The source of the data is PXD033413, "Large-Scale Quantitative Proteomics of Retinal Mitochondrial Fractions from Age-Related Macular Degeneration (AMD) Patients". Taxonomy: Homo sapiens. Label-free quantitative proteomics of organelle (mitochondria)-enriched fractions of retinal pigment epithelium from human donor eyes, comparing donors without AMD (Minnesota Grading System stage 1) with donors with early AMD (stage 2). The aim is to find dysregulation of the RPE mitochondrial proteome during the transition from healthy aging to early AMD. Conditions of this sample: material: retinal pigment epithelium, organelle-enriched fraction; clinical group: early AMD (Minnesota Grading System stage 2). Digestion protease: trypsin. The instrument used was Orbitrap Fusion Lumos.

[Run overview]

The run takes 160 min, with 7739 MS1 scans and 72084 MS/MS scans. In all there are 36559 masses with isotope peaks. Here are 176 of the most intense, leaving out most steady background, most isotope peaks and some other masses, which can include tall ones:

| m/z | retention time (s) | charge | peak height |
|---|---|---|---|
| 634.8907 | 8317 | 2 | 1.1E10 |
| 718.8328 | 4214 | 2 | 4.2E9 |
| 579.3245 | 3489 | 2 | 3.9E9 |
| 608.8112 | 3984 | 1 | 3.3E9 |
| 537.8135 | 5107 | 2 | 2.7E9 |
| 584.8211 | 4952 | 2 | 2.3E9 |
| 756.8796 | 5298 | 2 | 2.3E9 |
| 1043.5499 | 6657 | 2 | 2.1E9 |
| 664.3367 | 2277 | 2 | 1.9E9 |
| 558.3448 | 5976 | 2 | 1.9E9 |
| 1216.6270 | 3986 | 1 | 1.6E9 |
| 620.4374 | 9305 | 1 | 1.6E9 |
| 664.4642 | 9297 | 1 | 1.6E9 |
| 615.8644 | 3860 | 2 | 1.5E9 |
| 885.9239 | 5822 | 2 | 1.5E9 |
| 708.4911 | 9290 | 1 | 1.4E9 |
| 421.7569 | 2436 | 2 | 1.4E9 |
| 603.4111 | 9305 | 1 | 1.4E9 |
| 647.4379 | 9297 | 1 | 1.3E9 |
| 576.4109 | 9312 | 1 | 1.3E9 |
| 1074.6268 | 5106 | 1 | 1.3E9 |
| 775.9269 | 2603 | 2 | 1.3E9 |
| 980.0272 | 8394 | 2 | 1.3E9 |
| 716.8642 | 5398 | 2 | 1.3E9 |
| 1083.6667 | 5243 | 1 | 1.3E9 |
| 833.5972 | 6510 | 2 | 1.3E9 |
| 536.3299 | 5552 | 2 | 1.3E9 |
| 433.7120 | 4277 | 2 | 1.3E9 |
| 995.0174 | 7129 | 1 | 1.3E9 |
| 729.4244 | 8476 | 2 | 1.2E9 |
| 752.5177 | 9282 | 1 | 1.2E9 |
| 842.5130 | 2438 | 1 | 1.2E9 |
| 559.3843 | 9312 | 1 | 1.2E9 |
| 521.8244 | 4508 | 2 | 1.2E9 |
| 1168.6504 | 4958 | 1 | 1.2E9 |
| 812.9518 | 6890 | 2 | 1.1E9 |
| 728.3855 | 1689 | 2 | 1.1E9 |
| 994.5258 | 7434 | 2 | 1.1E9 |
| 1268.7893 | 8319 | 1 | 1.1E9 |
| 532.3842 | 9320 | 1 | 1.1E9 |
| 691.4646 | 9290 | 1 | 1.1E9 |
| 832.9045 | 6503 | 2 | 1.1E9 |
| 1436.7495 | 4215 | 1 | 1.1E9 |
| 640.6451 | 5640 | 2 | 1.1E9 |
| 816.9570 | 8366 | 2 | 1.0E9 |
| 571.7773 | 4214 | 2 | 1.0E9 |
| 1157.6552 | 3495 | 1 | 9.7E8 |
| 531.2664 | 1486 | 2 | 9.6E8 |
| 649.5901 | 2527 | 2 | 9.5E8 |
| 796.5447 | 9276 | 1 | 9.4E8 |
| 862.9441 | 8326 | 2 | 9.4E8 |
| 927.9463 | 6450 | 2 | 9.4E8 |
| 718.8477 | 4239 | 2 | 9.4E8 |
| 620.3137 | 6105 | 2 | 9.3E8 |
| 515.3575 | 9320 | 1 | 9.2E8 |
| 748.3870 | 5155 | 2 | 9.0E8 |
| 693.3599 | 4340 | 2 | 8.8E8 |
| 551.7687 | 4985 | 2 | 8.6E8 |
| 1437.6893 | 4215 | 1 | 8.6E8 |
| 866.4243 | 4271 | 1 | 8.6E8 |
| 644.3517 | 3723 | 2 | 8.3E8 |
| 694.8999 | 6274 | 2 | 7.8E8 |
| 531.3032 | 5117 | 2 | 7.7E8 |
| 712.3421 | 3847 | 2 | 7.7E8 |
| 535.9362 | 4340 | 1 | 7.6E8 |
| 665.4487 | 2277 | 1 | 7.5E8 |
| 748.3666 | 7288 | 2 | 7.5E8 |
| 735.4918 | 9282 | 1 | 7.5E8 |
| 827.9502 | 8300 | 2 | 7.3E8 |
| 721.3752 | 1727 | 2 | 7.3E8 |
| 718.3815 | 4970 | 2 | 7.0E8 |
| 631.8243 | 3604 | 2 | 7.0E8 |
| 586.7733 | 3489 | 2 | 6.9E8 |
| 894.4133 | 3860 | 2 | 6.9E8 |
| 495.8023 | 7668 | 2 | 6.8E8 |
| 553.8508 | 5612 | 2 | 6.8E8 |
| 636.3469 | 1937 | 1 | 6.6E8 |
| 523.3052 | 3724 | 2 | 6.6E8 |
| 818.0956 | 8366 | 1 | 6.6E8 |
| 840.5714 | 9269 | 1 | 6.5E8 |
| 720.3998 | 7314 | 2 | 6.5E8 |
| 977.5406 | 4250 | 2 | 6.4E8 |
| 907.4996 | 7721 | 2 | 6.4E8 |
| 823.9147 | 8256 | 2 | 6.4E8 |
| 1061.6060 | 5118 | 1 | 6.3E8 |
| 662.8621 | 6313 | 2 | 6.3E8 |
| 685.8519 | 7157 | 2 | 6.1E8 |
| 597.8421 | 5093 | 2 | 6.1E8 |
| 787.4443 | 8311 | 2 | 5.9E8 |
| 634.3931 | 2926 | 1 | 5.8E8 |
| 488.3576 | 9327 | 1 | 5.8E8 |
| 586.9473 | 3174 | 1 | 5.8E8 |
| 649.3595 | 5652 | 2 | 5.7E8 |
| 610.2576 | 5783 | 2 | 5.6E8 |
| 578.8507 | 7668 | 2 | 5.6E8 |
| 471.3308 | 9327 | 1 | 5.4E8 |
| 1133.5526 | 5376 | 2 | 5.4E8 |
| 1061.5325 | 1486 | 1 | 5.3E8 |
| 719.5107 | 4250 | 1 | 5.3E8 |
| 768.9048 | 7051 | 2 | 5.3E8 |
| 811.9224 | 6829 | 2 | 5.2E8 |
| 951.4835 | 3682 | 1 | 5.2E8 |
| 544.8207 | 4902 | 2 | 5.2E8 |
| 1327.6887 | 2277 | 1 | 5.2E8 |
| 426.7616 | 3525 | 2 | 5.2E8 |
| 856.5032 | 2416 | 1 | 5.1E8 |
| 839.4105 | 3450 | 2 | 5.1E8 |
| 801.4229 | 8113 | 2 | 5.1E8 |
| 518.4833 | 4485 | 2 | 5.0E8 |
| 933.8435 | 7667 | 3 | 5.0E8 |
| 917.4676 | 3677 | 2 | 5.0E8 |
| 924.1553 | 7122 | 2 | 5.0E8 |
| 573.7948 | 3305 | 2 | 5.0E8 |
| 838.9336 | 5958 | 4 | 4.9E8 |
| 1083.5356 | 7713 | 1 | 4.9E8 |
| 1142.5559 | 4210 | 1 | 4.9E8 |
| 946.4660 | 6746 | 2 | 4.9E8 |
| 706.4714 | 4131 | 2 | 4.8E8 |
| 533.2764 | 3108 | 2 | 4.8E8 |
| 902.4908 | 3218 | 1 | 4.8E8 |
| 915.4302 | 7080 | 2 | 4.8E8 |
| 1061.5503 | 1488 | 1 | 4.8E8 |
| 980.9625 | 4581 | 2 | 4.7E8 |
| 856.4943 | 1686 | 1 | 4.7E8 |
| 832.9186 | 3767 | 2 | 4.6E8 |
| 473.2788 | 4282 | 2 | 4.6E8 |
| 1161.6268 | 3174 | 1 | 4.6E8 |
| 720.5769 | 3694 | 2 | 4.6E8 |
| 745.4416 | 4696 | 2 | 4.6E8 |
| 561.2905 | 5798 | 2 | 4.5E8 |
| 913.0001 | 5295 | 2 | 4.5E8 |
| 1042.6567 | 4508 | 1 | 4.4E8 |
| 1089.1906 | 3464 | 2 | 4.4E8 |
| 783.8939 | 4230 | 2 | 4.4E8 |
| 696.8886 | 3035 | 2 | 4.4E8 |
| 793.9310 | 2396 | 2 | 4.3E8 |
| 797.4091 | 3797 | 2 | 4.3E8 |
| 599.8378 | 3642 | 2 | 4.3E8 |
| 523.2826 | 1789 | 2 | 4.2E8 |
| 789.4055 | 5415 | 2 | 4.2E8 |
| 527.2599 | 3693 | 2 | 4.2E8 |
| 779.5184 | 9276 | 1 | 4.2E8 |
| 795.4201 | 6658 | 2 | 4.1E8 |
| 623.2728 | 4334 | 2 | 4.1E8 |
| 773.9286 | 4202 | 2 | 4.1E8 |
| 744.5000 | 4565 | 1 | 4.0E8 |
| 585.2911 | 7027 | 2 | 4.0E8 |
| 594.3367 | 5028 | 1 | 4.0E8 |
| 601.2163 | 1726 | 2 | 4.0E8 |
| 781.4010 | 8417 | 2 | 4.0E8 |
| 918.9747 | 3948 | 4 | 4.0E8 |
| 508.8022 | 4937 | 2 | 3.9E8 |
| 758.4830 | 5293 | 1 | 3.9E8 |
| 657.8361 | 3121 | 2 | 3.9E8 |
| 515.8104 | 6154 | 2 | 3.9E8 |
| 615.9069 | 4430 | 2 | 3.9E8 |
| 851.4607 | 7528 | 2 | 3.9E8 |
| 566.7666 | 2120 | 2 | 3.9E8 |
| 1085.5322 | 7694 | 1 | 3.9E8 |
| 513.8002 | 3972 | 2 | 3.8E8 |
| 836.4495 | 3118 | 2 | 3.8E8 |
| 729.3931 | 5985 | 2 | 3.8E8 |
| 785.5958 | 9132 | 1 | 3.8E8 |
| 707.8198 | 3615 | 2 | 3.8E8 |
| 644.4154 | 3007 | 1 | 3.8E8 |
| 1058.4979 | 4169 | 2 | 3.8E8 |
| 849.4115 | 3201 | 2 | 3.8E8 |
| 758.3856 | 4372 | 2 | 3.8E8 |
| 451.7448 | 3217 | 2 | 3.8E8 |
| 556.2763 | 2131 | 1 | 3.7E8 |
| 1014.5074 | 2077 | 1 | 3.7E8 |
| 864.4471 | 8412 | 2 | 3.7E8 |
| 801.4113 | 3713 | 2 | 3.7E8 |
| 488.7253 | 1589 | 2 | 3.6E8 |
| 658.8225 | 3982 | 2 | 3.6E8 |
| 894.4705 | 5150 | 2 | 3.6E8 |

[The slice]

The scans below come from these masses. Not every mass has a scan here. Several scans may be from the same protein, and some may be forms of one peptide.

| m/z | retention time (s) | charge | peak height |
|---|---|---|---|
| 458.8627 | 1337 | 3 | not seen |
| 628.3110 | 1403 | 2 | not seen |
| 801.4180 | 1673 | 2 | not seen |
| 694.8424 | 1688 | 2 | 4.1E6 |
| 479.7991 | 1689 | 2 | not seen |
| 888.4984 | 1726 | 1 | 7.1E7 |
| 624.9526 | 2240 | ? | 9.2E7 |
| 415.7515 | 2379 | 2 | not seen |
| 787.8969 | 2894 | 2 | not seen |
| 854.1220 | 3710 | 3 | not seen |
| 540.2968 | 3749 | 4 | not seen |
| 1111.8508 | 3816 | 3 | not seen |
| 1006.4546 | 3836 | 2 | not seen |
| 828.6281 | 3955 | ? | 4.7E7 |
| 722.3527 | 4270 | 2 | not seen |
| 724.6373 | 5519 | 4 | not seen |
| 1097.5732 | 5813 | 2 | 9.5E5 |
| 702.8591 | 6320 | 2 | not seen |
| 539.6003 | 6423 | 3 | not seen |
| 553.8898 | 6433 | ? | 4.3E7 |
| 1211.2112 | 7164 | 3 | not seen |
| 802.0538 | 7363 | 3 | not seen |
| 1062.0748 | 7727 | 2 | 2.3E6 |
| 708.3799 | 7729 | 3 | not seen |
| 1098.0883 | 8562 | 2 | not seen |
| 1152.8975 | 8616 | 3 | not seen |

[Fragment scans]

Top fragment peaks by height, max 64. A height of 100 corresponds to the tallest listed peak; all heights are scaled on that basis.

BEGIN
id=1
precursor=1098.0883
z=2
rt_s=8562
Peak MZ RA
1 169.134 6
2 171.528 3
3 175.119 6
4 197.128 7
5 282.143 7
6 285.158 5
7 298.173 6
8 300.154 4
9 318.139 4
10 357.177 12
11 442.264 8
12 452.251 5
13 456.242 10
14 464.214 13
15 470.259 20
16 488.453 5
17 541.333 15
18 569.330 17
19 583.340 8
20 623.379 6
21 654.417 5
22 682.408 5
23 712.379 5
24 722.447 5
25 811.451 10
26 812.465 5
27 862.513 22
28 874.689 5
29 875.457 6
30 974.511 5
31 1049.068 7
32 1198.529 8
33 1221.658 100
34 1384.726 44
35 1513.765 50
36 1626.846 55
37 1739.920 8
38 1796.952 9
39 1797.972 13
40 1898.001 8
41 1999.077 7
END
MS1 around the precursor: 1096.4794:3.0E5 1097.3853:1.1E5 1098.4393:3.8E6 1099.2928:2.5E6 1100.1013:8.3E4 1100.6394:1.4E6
Potential peptides:
1) VPTTGIIEYPFDLQSVIFR, 99%
Source protein: Guanine nucleotide-binding protein G(q) subunit alpha (GNAQ, P50148)
Annotation: 169.134 a2, 175.119 y1, 197.128 b2, 282.143 internal PTT-H2O, 298.173 b3, 300.154 internal PTT, 357.177 internal DLQ, 456.242 b5, 470.259 internal PTTGI, 541.333 a6, 569.330 b6, 583.340 internal PTTGII, 654.417 a7, 682.408 b7, 811.451 b8, 862.513 y7, 974.511 b9, 1221.658 y10, 1384.726 y11, 1513.765 y12, 1626.846 y13, 1739.920 y14, 1796.952 y15, 1898.001 y16, 1999.077 y17

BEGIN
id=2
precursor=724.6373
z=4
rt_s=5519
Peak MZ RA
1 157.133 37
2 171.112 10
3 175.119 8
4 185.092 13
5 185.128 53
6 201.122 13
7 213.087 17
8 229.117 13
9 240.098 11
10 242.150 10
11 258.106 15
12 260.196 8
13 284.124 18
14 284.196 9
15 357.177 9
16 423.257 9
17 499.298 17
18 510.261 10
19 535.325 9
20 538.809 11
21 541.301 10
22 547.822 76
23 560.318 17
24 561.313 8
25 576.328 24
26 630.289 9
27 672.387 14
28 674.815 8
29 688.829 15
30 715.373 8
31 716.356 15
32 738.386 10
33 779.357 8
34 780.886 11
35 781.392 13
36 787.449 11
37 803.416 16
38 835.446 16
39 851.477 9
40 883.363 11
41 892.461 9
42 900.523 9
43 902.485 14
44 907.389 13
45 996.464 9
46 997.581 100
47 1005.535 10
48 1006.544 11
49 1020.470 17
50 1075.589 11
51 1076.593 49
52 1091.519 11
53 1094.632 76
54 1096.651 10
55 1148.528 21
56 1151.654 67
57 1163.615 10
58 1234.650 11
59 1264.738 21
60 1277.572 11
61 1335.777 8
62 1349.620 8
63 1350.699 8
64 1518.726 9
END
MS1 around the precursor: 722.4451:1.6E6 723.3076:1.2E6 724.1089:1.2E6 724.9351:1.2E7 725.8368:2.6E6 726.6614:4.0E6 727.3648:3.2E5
Potential peptides:
1) LAVEQLQSHPEAQEALGPPLNIHYLK, 99%
Source protein: Cytochrome c oxidase assembly factor 1 homolog (COA1, Q9GZY4)
Annotation: 157.133 a2, 171.112 internal AV, 185.128 b2, 201.122 internal VE-CO, 229.117 internal VE, 240.098 internal EQ-H2O, 242.150 internal QL, 258.106 internal EQ, 260.196 y2, 284.196 b3, 357.177 internal VEQ, 423.257 y3, 499.298 y8++, 535.325 internal PPLNI, 541.301 b5, 547.822 y9++, 560.318 y4, 576.328 y10++, 716.356 b13++, 738.386 internal PLNIHY, 780.886 b14++, 781.392 b14++ iso1, 787.449 y6, 892.461 b17-H2O++, 900.523 y7, 997.581 y8, 1005.535 y18-NH3++, 1006.544 b9, 1094.632 y9, 1151.654 y10, 1264.738 y11, 1335.777 y12

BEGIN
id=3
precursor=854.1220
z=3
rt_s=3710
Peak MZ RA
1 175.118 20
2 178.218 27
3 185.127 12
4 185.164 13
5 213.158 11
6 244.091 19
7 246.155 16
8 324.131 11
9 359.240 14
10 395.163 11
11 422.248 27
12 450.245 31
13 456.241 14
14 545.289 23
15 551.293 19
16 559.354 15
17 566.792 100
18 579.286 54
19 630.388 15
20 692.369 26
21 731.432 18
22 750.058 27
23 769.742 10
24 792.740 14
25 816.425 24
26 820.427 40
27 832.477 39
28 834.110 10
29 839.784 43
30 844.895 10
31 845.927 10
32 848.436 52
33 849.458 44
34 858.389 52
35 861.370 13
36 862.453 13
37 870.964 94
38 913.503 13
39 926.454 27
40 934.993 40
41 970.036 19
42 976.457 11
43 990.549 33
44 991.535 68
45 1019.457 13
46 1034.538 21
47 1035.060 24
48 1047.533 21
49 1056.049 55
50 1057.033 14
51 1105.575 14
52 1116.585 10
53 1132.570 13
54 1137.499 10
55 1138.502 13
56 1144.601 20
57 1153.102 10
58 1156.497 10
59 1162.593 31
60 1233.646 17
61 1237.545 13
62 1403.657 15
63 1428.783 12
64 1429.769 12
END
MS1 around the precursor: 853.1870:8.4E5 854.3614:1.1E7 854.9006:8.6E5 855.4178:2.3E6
Potential peptides:
1) LAAGHELQPLAIVDQ(deam)RPSSRASSR, 15%
2) LAAGHELQPLAIVDQR(cit)PSSRASSR, 10%
3) LAAGHELQPLAIVDQRPSSR(cit)ASSR, 10%
Source protein: Gap junction alpha-1 protein (GJA1, P17302), if the peptide is right
Annotation, assuming the first: 175.118 y1, 185.127 b2, 185.164 internal IV-CO, 213.158 internal IV, 324.131 internal GHE, 395.163 internal AGHE, 422.248 a5, 450.245 b5, 551.293 a6, 566.792 y10++, 579.286 b6, 692.369 b7, 816.425 y23+++, 820.427 b8, 848.436 precursor-NH3+++, 862.453 y16-NH3++, 870.964 y16++, 934.993 y17++, 991.535 y18++, 1047.533 y19-NH3++, 1056.049 y19++, 1132.570 y10, 1153.102 y21++, 1428.783 b14

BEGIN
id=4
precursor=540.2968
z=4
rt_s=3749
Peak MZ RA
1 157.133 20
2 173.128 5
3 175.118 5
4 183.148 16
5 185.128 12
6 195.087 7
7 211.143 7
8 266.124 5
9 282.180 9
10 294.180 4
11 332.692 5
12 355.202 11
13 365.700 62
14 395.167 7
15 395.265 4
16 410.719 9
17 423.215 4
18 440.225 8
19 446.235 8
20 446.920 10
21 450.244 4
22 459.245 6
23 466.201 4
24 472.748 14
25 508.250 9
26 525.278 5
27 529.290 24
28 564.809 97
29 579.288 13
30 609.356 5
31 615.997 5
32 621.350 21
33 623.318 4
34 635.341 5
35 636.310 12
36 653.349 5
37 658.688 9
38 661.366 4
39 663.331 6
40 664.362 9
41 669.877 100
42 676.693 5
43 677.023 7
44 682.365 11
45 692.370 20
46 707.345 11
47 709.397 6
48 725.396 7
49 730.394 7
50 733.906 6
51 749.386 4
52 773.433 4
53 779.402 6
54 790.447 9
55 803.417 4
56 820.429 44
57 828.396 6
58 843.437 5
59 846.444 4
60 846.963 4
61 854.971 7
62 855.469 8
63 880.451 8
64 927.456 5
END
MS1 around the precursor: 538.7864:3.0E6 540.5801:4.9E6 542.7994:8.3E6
Potential peptides:
1) LAAGHELQPLAIVDQRPSSR, 99%
Source protein: Gap junction alpha-1 protein (GJA1, P17302)
Annotation: 157.133 a2, 175.118 y1, 183.148 internal PL-CO, 185.128 b2, 195.087 internal GH, 211.143 internal PL, 266.124 internal AGH, 282.180 internal PLA, 365.700 y6++, 395.167 internal AGHE, 395.265 internal PLAI, 410.719 b8++, 423.215 y7++, 446.235 y4, 446.920 y12+++, 450.244 b5, 459.245 b9++, 472.748 y8++, 508.250 internal HELQ, 529.290 y9++, 564.809 y10++, 579.288 b6, 609.356 internal PLAIVD, 615.997 y16+++, 621.350 y11++, 658.688 y18+++, 661.366 y12-NH3++, 669.877 y12++, 682.365 y19+++, 692.370 b7, 725.396 y13-NH3++, 730.394 y6, 733.906 y13++, 790.447 y14++, 820.429 b8, 828.396 y7-NH3, 854.971 y15++, 855.469 y15++ iso1, 927.456 y8-NH3

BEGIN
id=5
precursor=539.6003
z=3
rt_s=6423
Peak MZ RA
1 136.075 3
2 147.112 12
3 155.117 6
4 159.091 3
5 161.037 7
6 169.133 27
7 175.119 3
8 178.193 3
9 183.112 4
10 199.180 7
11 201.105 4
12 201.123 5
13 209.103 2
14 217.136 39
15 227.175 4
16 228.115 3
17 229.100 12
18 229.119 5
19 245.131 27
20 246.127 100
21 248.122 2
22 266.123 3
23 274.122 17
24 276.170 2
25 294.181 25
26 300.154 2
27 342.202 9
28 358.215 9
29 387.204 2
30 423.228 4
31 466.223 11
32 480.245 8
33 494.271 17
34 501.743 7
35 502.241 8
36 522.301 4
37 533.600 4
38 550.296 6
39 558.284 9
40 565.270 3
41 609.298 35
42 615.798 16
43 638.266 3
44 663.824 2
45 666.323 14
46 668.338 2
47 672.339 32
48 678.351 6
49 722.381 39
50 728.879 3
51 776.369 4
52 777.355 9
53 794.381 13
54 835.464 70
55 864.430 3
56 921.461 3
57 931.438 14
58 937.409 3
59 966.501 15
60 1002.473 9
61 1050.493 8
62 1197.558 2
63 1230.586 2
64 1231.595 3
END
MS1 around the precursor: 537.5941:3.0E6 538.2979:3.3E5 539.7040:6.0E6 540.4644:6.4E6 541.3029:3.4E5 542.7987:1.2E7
Potential peptides:
1) C(cam)ILDLAHQWGEFK, 99%
Source protein: Branched-chain-amino-acid aminotransferase, cytosolic (BCAT1, P54687)
Annotation: 147.112 y1, 159.091 imm W, 199.180 internal IL-CO, 201.123 internal LD-CO, 209.103 internal AH, 227.175 internal IL, 229.119 internal LD, 246.127 a2, 266.123 internal HQ, 274.122 b2, 276.170 y2-H2O, 294.181 y2, 300.154 internal DLA, 342.202 internal ILD, 387.204 b3, 423.228 y3, 466.223 y7++, 480.245 y4, 501.743 y8++, 502.241 y8++ iso1, 533.600 precursor-H2O+++, 558.284 y9++, 615.798 y10++, 663.824 y11-NH3++, 666.323 y5, 668.338 b6-H2O, 672.339 y11++, 728.879 y12++, 776.369 y6-H2O, 777.355 y6-NH3, 794.381 y6, 931.438 y7, 1002.473 y8, 1230.586 y10, 1231.595 y10 iso1
Probably mixed in: LMLLDATFR/2 at m/z 540.30, with 175.119 y1, 245.131 b2, 358.215 b3, 494.271 y4, 609.298 y5, 722.381 y6, 835.464 y7, 966.501 y8

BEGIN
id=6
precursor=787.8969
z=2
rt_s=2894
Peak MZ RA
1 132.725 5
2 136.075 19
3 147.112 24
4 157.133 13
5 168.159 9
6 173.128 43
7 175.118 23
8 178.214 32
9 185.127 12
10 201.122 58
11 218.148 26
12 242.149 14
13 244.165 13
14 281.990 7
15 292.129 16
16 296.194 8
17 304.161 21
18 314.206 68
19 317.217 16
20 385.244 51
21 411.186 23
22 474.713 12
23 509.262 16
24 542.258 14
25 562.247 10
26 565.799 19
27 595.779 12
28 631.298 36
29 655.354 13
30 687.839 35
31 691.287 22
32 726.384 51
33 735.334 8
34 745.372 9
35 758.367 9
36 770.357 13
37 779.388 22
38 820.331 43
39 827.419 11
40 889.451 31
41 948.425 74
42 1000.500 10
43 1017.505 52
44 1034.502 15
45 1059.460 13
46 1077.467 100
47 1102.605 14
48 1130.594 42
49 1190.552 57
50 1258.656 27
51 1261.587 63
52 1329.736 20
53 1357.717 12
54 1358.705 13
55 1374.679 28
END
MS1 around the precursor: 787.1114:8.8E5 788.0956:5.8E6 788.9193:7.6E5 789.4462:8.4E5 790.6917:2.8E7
Potential peptides:
1) SLLALEKEEEEER, 99%
Source protein: Disheveled-associated activator of morphogenesis 1 (DAAM1, Q9Y4D1)
Annotation: 157.133 internal LA-CO, 173.128 a2, 175.118 y1, 185.127 internal LA, 201.122 b2, 296.194 b3-H2O, 304.161 y2, 314.206 b3, 385.244 b4, 474.713 y7++, 562.247 y4, 595.779 y9++, 631.298 y10++, 687.839 y11++, 691.287 y5, 779.388 precursor-NH3++, 820.331 y6, 948.425 y7, 1059.460 y8-H2O, 1077.467 y8, 1190.552 y9, 1261.587 y10, 1374.679 y11
Probably mixed in: RAQADLAYQLQVAK/2 at m/z 787.93, with 147.112 y1, 218.148 y2, 317.217 y3, 655.354 b6, 726.384 b7, 889.451 b8, 1017.505 b9, 1130.594 b10, 1258.656 b11, 1357.717 b12

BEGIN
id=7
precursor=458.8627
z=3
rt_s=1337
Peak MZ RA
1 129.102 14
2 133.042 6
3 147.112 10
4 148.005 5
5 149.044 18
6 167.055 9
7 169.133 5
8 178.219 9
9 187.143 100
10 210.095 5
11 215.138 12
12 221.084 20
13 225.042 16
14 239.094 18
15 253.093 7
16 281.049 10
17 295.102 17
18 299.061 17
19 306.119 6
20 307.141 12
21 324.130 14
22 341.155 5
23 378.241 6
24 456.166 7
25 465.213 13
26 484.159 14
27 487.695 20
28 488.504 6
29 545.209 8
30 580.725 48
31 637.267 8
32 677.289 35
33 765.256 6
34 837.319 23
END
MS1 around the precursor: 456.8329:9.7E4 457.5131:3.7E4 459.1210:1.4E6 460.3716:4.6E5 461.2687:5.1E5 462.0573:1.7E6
Potential peptides:
1) TIADHC(cam)PDSAC(cam)K, 99%
Source protein: Catenin alpha-1 (CTNNA1, P35221)
Annotation: 129.102 y1-H2O, 133.042 imm C(cam), 147.112 y1, 187.143 a2, 215.138 b2, 253.093 internal DH, 307.141 y2, 324.130 internal ADH, 465.213 y4, 484.159 internal ADHC(cam), 487.695 y8++, 545.209 y9++, 580.725 y10++, 637.267 y11++, 677.289 y6, 837.319 y7

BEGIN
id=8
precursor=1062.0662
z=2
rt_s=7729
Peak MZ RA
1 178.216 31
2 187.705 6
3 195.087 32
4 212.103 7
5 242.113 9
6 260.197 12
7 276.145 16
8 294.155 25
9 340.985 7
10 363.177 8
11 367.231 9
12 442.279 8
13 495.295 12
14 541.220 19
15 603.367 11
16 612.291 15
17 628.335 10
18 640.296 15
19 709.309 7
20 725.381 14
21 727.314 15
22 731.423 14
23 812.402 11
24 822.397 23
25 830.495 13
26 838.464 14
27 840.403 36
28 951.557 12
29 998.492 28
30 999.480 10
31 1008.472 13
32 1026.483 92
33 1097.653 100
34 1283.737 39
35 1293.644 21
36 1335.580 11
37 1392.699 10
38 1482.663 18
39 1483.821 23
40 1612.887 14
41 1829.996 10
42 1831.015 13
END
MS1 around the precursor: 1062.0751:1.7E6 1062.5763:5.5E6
Potential peptides:
1) HGVSC(cam)VSLWPGIVQTELLK, 99%
Source protein: Dehydrogenase/reductase SDR family member 1 (DHRS1, Q96LJ7)
Annotation: 195.087 b2, 260.197 y2, 276.145 b3-H2O, 294.155 b3, 363.177 b4-H2O, 367.231 internal PGIV, 495.295 internal PGIVQ, 541.220 b5, 603.367 y5, 612.291 a6, 640.296 b6, 709.309 b7-H2O, 727.314 b7, 731.423 y6, 812.402 a8, 822.397 b8-H2O, 830.495 y7, 840.403 b8, 998.492 a9, 1008.472 b9-H2O, 1026.483 b9, 1097.653 y10, 1283.737 y11, 1293.644 b12, 1392.699 b13, 1829.996 y16, 1831.015 y16 iso1

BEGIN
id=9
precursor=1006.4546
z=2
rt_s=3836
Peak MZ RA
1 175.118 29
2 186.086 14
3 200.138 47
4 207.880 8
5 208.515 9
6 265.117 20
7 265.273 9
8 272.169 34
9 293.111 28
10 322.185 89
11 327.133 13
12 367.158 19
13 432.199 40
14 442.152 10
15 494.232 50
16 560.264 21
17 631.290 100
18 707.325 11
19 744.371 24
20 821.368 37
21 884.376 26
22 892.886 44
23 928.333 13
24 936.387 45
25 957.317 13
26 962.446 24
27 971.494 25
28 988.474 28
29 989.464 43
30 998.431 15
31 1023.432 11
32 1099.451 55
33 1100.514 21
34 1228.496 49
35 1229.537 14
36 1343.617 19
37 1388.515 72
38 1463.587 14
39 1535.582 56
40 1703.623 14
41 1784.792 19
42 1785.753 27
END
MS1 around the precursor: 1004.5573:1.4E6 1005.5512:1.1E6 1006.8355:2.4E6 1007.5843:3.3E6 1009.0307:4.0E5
Potential peptides:
1) NLPDNDNEENLIHGDFR, 99%
Source protein: Acyl-CoA dehydrogenase family member 11 (ACAD11, Q709F0)
Annotation: 175.118 y1, 200.138 a2, 322.185 y2, 442.152 internal PDND, 494.232 y4, 631.290 y5, 744.371 y6, 884.376 y15-NH3++, 892.886 y15++, 971.494 y8, 1343.617 y11, 1784.792 y15
Probably mixed in: YEGQFC(cam)EYDNFQC(cam)PR/2 at m/z 1006.90, with 272.169 y2, 293.111 b2, 432.199 y3, 707.325 y5, 821.368 y6, 936.387 y7, 1099.451 y8, 1228.496 y9

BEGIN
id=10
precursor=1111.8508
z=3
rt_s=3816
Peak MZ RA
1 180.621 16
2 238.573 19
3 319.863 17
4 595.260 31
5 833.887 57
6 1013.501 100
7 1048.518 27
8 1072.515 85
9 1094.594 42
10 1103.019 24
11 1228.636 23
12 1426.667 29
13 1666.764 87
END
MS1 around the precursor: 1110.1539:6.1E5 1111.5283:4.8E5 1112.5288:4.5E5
Potential peptides:
1) EGC(cam)ETHKVANTSSFHTTPNTSLGM(ox)VQATPSK, 35%
Annotation: no ion series assigned

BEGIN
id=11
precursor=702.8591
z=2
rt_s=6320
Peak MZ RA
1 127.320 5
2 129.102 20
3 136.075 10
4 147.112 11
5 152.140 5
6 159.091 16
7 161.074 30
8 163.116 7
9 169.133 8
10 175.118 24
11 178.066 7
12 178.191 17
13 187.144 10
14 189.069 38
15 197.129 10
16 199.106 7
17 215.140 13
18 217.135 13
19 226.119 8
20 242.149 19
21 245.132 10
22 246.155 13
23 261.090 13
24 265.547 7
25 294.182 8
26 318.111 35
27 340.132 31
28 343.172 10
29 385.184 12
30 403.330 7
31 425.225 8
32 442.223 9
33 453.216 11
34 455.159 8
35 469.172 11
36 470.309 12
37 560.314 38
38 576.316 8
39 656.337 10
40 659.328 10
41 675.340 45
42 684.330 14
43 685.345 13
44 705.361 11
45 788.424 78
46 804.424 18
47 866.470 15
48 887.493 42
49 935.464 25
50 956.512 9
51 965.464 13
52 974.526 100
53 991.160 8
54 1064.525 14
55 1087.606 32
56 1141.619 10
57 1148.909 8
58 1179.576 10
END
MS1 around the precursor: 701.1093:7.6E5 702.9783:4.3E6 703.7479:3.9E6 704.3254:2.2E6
Potential peptides:
1) GMELSVLDSLNAR, 99%
Source protein: AP-3 complex subunit delta-1 (AP3D1, O14617)
Annotation: 161.074 a2, 175.118 y1, 189.069 b2, 246.155 y2, 261.090 internal ME, 318.111 b3, 343.172 y3-NH3, 560.314 y5, 675.340 y6, 788.424 y7, 887.493 y8, 956.512 y9-H2O, 974.526 y9, 1087.606 y10

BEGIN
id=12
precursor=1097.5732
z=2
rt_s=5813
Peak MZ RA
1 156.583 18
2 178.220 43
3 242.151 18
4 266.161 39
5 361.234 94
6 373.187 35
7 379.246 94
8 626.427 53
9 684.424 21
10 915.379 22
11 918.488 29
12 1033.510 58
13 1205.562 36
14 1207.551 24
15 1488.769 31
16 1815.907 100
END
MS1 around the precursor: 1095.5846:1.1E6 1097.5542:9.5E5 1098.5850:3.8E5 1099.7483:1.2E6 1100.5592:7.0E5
Potential peptides:
1) HKIPVMALVGN(deam)DAGWTQISR, 90%
Source protein: 2-hydroxyacyl-CoA lyase 2 (ILVBL, A1L0T0)
Annotation: 242.151 internal QI, 266.161 b2, 361.234 b3-H2O, 379.246 b3, 918.488 y8, 1033.510 y9, 1205.562 y11, 1488.769 y14, 1815.907 y17

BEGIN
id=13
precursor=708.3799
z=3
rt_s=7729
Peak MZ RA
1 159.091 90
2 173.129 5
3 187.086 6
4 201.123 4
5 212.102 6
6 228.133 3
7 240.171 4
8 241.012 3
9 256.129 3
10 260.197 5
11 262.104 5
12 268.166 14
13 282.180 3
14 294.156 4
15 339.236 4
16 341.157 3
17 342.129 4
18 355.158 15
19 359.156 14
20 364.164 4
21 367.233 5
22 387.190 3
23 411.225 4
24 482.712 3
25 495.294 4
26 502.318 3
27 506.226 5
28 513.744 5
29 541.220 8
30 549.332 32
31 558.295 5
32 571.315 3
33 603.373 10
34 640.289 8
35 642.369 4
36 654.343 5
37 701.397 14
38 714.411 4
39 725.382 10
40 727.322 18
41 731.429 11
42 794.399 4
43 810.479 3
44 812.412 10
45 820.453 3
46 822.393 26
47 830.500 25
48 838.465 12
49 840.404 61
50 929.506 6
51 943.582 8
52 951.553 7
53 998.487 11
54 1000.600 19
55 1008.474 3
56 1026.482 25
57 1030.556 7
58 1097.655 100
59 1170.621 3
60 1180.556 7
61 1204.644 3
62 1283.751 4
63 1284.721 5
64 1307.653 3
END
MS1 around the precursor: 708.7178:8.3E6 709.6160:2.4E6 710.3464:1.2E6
The same neutral mass as scan 8, at another charge and at about the same time. The peaks in common include that scan's b8, b9, y2, y5, y6, y7, y10 and y11.
Potential peptides:
1) HGVSC(cam)VSLWPGIVQTELLK, 99%
Source protein: Dehydrogenase/reductase SDR family member 1 (DHRS1, Q96LJ7)
Annotation: 159.091 imm W, 173.129 internal SL-CO, 201.123 internal SL, 228.133 internal VQ, 260.197 y2, 262.104 b5-H2O++, 268.166 internal PGI, 294.156 b3, 355.158 b7-H2O++, 359.156 internal QTE, 364.164 b7++, 367.233 internal PGIV, 495.294 internal PGIVQ, 502.318 y4, 513.744 b9++, 541.220 b5, 549.332 y10++, 603.373 y5, 640.289 b6, 642.369 y11++, 714.411 y6-NH3, 727.322 b7, 731.429 y6, 812.412 a8, 822.393 b8-H2O, 830.500 y7, 840.404 b8, 943.582 y8, 998.487 a9, 1000.600 y9, 1008.474 b9-H2O, 1026.482 b9, 1097.655 y10, 1180.556 b11, 1283.751 y11

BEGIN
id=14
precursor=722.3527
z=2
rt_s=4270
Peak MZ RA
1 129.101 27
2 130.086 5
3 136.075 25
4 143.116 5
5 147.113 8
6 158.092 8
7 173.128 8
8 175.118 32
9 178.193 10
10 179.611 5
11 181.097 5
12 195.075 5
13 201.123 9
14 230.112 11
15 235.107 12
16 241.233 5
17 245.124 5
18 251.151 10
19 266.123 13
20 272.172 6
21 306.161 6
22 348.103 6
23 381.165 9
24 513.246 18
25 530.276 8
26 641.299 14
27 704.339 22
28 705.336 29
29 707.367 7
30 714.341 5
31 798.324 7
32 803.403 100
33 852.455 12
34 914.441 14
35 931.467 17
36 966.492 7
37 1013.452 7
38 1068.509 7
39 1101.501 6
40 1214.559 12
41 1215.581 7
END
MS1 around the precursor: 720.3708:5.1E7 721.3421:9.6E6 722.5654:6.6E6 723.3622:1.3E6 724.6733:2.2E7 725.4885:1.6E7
Potential peptides:
1) DFLHQPPFGETR, 90%
Source protein: Transmembrane protein 161A (TMEM161A, Q9NX61)
Annotation: 158.092 y1-NH3, 175.118 y1, 235.107 a2, 251.151 internal LH, 266.123 internal HQ, 513.246 b4, 641.299 b5, 803.403 y7, 914.441 y8-NH3, 931.467 y8, 1068.509 y9

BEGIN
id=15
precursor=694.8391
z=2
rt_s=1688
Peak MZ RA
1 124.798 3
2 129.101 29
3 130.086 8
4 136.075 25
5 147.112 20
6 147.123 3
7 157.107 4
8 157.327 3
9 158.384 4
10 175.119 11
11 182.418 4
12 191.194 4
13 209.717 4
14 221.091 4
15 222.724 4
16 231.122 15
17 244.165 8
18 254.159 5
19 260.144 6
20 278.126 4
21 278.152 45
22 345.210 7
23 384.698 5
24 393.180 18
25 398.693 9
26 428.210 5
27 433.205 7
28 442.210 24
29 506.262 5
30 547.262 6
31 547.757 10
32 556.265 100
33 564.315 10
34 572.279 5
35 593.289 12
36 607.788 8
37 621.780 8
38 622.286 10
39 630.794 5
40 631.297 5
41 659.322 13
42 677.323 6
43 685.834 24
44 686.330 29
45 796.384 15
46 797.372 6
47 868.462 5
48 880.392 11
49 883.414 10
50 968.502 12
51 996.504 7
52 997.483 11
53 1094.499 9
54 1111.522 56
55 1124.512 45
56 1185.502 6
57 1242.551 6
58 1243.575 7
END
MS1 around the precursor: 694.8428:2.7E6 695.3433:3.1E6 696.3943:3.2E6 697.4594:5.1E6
Potential peptides:
1) RPGNFSHSLDMK, 99%
Source protein: Acetyl-coenzyme A transporter 1 (SLC33A1, O00400)
Annotation: 129.101 y1-H2O, 130.086 y1-NH3, 147.112 y1, 254.159 b2, 278.152 y2, 393.180 y3, 398.693 b7++, 433.205 b8-H2O++, 442.210 b8++, 506.262 y4, 547.262 b10-H2O++, 547.757 b10-NH3++, 556.265 b10++, 593.289 y5, 607.788 y11-H2O++, 621.780 b11++, 622.286 b11++ iso1, 659.322 b6, 685.834 precursor-H2O++, 686.330 precursor-NH3++, 796.384 b7, 883.414 b8, 968.502 a9, 996.504 b9, 1094.499 b10-NH3, 1111.522 b10, 1242.551 b11

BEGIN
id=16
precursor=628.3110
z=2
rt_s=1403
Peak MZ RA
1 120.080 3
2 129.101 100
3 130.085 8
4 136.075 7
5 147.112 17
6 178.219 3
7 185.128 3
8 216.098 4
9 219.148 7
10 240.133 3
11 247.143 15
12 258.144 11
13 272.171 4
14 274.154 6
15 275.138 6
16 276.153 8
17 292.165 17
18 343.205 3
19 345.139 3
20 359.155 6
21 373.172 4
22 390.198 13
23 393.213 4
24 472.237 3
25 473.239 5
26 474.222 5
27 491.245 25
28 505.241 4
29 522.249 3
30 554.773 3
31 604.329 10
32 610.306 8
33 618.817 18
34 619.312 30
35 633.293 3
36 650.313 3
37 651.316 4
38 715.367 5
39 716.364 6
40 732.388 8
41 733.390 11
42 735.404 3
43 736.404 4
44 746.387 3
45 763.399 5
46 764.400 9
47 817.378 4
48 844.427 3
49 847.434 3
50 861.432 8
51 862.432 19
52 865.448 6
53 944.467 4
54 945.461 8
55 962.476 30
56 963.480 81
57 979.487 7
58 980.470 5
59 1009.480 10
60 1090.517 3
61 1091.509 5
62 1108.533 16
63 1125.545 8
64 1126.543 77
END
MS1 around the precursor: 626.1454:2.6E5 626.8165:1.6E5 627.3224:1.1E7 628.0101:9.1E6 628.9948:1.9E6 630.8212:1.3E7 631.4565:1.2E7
Potential peptides:
1) FVGGAENTAHPR, 90%
Source protein: Insulin-like growth factor-binding protein 5 (IGFBP5, P24593)
Annotation: 120.080 imm F, 219.148 a2, 247.143 b2, 272.171 y2, 505.241 y10++, 554.773 y11++, 619.312 precursor-H2O++, 1009.480 y10, 1090.517 y11-H2O, 1091.509 y11-NH3, 1108.533 y11

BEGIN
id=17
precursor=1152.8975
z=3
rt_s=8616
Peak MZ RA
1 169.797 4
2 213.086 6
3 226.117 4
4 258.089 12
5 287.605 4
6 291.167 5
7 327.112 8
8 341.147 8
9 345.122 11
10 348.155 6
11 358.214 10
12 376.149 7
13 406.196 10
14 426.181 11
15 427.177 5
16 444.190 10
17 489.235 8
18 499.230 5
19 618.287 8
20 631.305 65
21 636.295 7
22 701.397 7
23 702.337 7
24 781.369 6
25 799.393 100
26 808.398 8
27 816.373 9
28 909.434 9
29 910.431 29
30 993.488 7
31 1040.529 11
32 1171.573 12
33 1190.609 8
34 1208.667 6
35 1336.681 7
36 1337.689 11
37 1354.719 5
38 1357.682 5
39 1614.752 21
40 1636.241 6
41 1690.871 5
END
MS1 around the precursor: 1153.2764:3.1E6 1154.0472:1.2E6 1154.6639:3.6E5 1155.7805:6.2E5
Potential peptides:
1) LGSNTYPFLLTFPDYLPC(cam)SVMLQPAPQDSGK, 90%
Source protein: S-arrestin (SAG, P10523)
Annotation: 213.086 internal PD, 226.117 internal QP, 258.089 internal PC(cam), 291.167 y3, 327.112 internal PC(cam)S-H2O, 341.147 internal PQD, 345.122 internal PC(cam)S, 358.214 internal PFL, 376.149 internal PDY, 406.196 y4, 444.190 internal PC(cam)SV, 489.235 internal PDYL, 618.287 b6-H2O, 631.305 y6, 636.295 b6, 702.337 y7, 781.369 y8-H2O, 799.393 y8, 909.434 y9-H2O, 910.431 y9-NH3, 993.488 b9, 1040.529 y10, 1171.573 y11, 1190.609 b11-NH3, 1336.681 b12-H2O, 1337.689 b12-NH3, 1354.719 b12, 1357.682 y13, 1614.752 y15

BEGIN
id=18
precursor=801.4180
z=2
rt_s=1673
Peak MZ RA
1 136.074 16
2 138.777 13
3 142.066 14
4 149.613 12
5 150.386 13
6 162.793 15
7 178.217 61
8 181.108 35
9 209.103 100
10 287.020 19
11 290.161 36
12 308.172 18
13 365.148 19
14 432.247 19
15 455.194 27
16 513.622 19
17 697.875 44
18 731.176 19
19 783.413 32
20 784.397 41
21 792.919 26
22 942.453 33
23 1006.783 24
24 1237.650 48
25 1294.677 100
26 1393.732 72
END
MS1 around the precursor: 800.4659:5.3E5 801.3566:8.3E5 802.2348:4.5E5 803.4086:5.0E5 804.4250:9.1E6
Potential peptides:
1) HAVGPVVVHC(cam)SAGVGR, 90%
Source protein: Receptor-type tyrosine-protein phosphatase zeta (PTPRZ1, P23471)
Annotation: 181.108 a2, 209.103 b2, 290.161 b3-H2O, 308.172 b3, 792.919 precursor-NH3++, 942.453 y9, 1237.650 y12, 1294.677 y13, 1393.732 y14

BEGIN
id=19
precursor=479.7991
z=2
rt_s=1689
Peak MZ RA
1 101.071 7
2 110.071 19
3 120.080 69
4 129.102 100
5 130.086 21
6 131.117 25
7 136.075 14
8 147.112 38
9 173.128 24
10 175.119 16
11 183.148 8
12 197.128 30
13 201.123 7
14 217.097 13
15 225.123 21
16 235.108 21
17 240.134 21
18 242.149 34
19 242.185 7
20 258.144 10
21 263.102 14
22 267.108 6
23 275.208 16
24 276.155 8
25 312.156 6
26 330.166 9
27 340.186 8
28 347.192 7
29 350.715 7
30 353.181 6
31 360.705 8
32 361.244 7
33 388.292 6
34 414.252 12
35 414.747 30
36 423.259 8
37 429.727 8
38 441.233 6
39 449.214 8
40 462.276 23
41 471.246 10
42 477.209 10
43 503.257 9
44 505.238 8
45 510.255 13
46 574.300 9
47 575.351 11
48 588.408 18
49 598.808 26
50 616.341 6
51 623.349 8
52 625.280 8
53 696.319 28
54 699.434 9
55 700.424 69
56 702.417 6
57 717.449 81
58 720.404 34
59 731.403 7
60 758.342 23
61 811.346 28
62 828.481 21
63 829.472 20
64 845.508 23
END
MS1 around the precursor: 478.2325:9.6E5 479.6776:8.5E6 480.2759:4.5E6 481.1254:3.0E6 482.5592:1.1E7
Potential peptides:
1) LQESLLKK, 99%
Source protein: S-arrestin (SAG, P10523)
Annotation: 101.071 imm Q, 129.102 y1-H2O, 130.086 y1-NH3, 147.112 y1, 225.123 b2-NH3, 242.149 b2, 275.208 y2, 312.156 internal ESL-H2O, 330.166 internal ESL, 350.715 y6-NH3++, 353.181 b3-H2O, 388.292 y3, 414.252 y7-H2O++, 414.747 y7-NH3++, 423.259 y7++, 588.408 y5, 699.434 y6-H2O, 700.424 y6-NH3, 717.449 y6, 828.481 y7-NH3, 845.508 y7
Probably mixed in: FDADYAEK/2 at m/z 479.71, with 263.102 b2, 276.155 y2, 347.192 y3, 510.255 y4, 625.280 y5, 696.319 y6, 811.346 y7

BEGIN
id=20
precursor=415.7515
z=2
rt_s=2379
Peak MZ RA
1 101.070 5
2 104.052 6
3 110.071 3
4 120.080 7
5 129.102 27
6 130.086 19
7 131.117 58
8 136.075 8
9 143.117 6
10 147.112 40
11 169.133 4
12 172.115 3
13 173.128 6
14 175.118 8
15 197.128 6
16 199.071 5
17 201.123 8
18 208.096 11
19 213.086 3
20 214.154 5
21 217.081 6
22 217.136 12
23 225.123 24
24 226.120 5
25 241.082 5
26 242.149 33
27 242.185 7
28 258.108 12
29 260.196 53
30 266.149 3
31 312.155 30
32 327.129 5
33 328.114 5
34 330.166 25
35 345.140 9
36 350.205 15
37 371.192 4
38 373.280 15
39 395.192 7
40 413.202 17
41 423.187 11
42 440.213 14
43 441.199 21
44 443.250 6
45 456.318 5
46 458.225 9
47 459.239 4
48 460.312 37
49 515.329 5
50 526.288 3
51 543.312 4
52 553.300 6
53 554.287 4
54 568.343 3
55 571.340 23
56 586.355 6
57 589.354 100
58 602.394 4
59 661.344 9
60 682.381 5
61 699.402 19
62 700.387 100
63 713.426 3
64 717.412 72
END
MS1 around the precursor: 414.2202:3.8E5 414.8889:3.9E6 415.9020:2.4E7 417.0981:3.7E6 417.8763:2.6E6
Relative to scan 19, the neutral mass is about 128.10 Da lighter. Shared peaks include that scan's b2 and y1. Moved by the same mass: scan 19's y3 to 260.196 (y2 here), y5 to 460.312 (y4 here), y6 to 589.354 (y5 here), y7 to 717.412 (y6 here).
Potential peptides:
1) LQESLLK, 98%
Source protein: S-arrestin (SAG, P10523) (or a close relative)
Annotation: 101.070 imm Q, 129.102 y1-H2O, 130.086 y1-NH3, 147.112 y1, 173.128 internal SL-CO, 199.071 internal ES-H2O, 201.123 internal SL, 214.154 a2, 217.081 internal ES, 225.123 b2-NH3, 242.149 b2, 242.185 y2-H2O, 258.108 internal QE, 260.196 y2, 312.155 internal ESL-H2O, 327.129 internal QES-H2O, 330.166 internal ESL, 345.140 internal QES, 350.205 y6-H2O++, 371.192 b3, 373.280 y3, 440.213 b4-H2O, 441.199 b4-NH3, 443.250 internal ESLL, 458.225 b4, 460.312 y4, 553.300 b5-H2O, 571.340 y5-H2O, 589.354 y5, 699.402 y6-H2O, 700.387 y6-NH3, 717.412 y6

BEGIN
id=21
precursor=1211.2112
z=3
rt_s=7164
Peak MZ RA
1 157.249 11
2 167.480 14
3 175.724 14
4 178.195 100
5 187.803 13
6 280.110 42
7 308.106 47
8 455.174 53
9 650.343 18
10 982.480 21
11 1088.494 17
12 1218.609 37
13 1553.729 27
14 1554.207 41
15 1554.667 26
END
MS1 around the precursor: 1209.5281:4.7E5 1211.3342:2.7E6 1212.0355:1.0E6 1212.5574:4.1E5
Potential peptides:
1) C(cam)FFAPDVFNC(cam)QAPDTGNMEVLHLYGSEEQKK, 60%
Source protein: Acyl-CoA dehydrogenase family member 11 (ACAD11, Q709F0), if the peptide is right
Annotation: 280.110 a2, 308.106 b2, 455.174 b3, 1218.609 y10, 1553.729 y27++

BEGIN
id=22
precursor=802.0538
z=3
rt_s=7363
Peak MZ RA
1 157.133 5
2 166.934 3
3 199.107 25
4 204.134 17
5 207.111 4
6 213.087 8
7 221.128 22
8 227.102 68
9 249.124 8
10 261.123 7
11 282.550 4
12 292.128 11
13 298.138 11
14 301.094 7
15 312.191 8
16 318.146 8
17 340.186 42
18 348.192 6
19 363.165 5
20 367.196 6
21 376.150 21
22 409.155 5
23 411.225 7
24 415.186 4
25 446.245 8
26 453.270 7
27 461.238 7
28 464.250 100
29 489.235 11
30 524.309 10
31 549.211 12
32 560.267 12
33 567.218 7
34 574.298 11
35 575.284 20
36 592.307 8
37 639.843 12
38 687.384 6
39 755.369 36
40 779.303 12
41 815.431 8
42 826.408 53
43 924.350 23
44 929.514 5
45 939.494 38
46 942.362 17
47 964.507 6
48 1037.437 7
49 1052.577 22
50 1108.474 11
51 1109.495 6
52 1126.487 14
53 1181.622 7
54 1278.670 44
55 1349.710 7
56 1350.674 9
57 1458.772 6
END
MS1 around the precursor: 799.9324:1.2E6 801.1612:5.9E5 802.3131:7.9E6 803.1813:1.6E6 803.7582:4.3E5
Potential peptides:
1) TFC(cam)GTPDYIAPEIIAYQPYGK, 99%
Source protein: Protein kinase C beta type (PRKCB, P05771) (or a close relative)
Annotation: 199.107 internal TP, 204.134 y2, 213.087 internal PD, 221.128 a2, 227.102 internal PE, 249.124 b2, 261.123 internal PY, 292.128 internal YQ, 298.138 internal APE, 318.146 internal PYG, 340.186 internal PEI, 348.192 internal YIA, 363.165 internal AYQ, 367.196 y3, 376.150 internal PDY, 409.155 b3, 411.225 internal IAPE, 453.270 internal PEII, 464.250 y4, 489.235 internal PDYI, 524.309 internal PEIIA, 549.211 b5-H2O, 560.267 internal PDYIA, 567.218 b5, 575.284 y5-NH3, 592.307 y5, 639.843 y11++, 755.369 y6, 779.303 b7, 826.408 y7, 924.350 b8-H2O, 939.494 y8, 942.362 b8, 1037.437 b9-H2O, 1052.577 y9, 1108.474 b10-H2O, 1126.487 b10, 1181.622 y10, 1278.670 y11, 1349.710 y12

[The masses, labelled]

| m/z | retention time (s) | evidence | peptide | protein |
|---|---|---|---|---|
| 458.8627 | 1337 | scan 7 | TIADHC(cam)PDSAC(cam)K | CTNNA1 |
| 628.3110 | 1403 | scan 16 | FVGGAENTAHPR | IGFBP5 |
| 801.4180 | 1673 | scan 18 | HAVGPVVVHC(cam)SAGVGR | PTPRZ1 |
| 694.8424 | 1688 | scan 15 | RPGNFSHSLDMK | SLC33A1 |
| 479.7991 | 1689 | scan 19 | LQESLLKK | SAG |
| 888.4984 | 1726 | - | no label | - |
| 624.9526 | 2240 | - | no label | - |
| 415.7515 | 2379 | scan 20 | LQESLLK | SAG (or a close relative) |
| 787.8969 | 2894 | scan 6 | SLLALEKEEEEER | DAAM1 |
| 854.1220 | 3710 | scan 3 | LAAGHELQPLAIVDQ(deam)RPSSRASSR (only a guess) | GJA1, if the peptide is right |
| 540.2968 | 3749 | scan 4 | LAAGHELQPLAIVDQRPSSR | GJA1 |
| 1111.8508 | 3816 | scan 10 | EGC(cam)ETHKVANTSSFHTTPNTSLGM(ox)VQATPSK (only a guess) | - |
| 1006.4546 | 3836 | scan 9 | NLPDNDNEENLIHGDFR | ACAD11 |
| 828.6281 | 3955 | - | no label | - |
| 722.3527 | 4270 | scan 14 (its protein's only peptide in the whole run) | DFLHQPPFGETR | TMEM161A (rests on one peptide) |
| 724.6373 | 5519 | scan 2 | LAVEQLQSHPEAQEALGPPLNIHYLK | COA1 |
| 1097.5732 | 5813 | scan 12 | HKIPVMALVGN(deam)DAGWTQISR | ILVBL |
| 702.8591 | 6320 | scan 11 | GMELSVLDSLNAR | AP3D1 |
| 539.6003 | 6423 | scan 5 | C(cam)ILDLAHQWGEFK | BCAT1 |
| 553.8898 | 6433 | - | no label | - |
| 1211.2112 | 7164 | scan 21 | C(cam)FFAPDVFNC(cam)QAPDTGNMEVLHLYGSEEQKK (uncertain) | ACAD11, if the peptide is right |
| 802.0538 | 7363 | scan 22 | TFC(cam)GTPDYIAPEIIAYQPYGK | PRKCB (or a close relative) |
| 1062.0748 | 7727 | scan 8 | HGVSC(cam)VSLWPGIVQTELLK | DHRS1 |
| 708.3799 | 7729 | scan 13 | HGVSC(cam)VSLWPGIVQTELLK | DHRS1 |
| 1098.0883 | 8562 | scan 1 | VPTTGIIEYPFDLQSVIFR | GNAQ |
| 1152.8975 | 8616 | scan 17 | LGSNTYPFLLTFPDYLPC(cam)SVMLQPAPQDSGK | SAG |

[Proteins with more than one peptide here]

- Scans 17, 19 and 20: 3 peptides of S-arrestin (SAG, P10523). These scans cover residues 107-145 of its 405 residues. 1 of the peptides could also come from a close relative.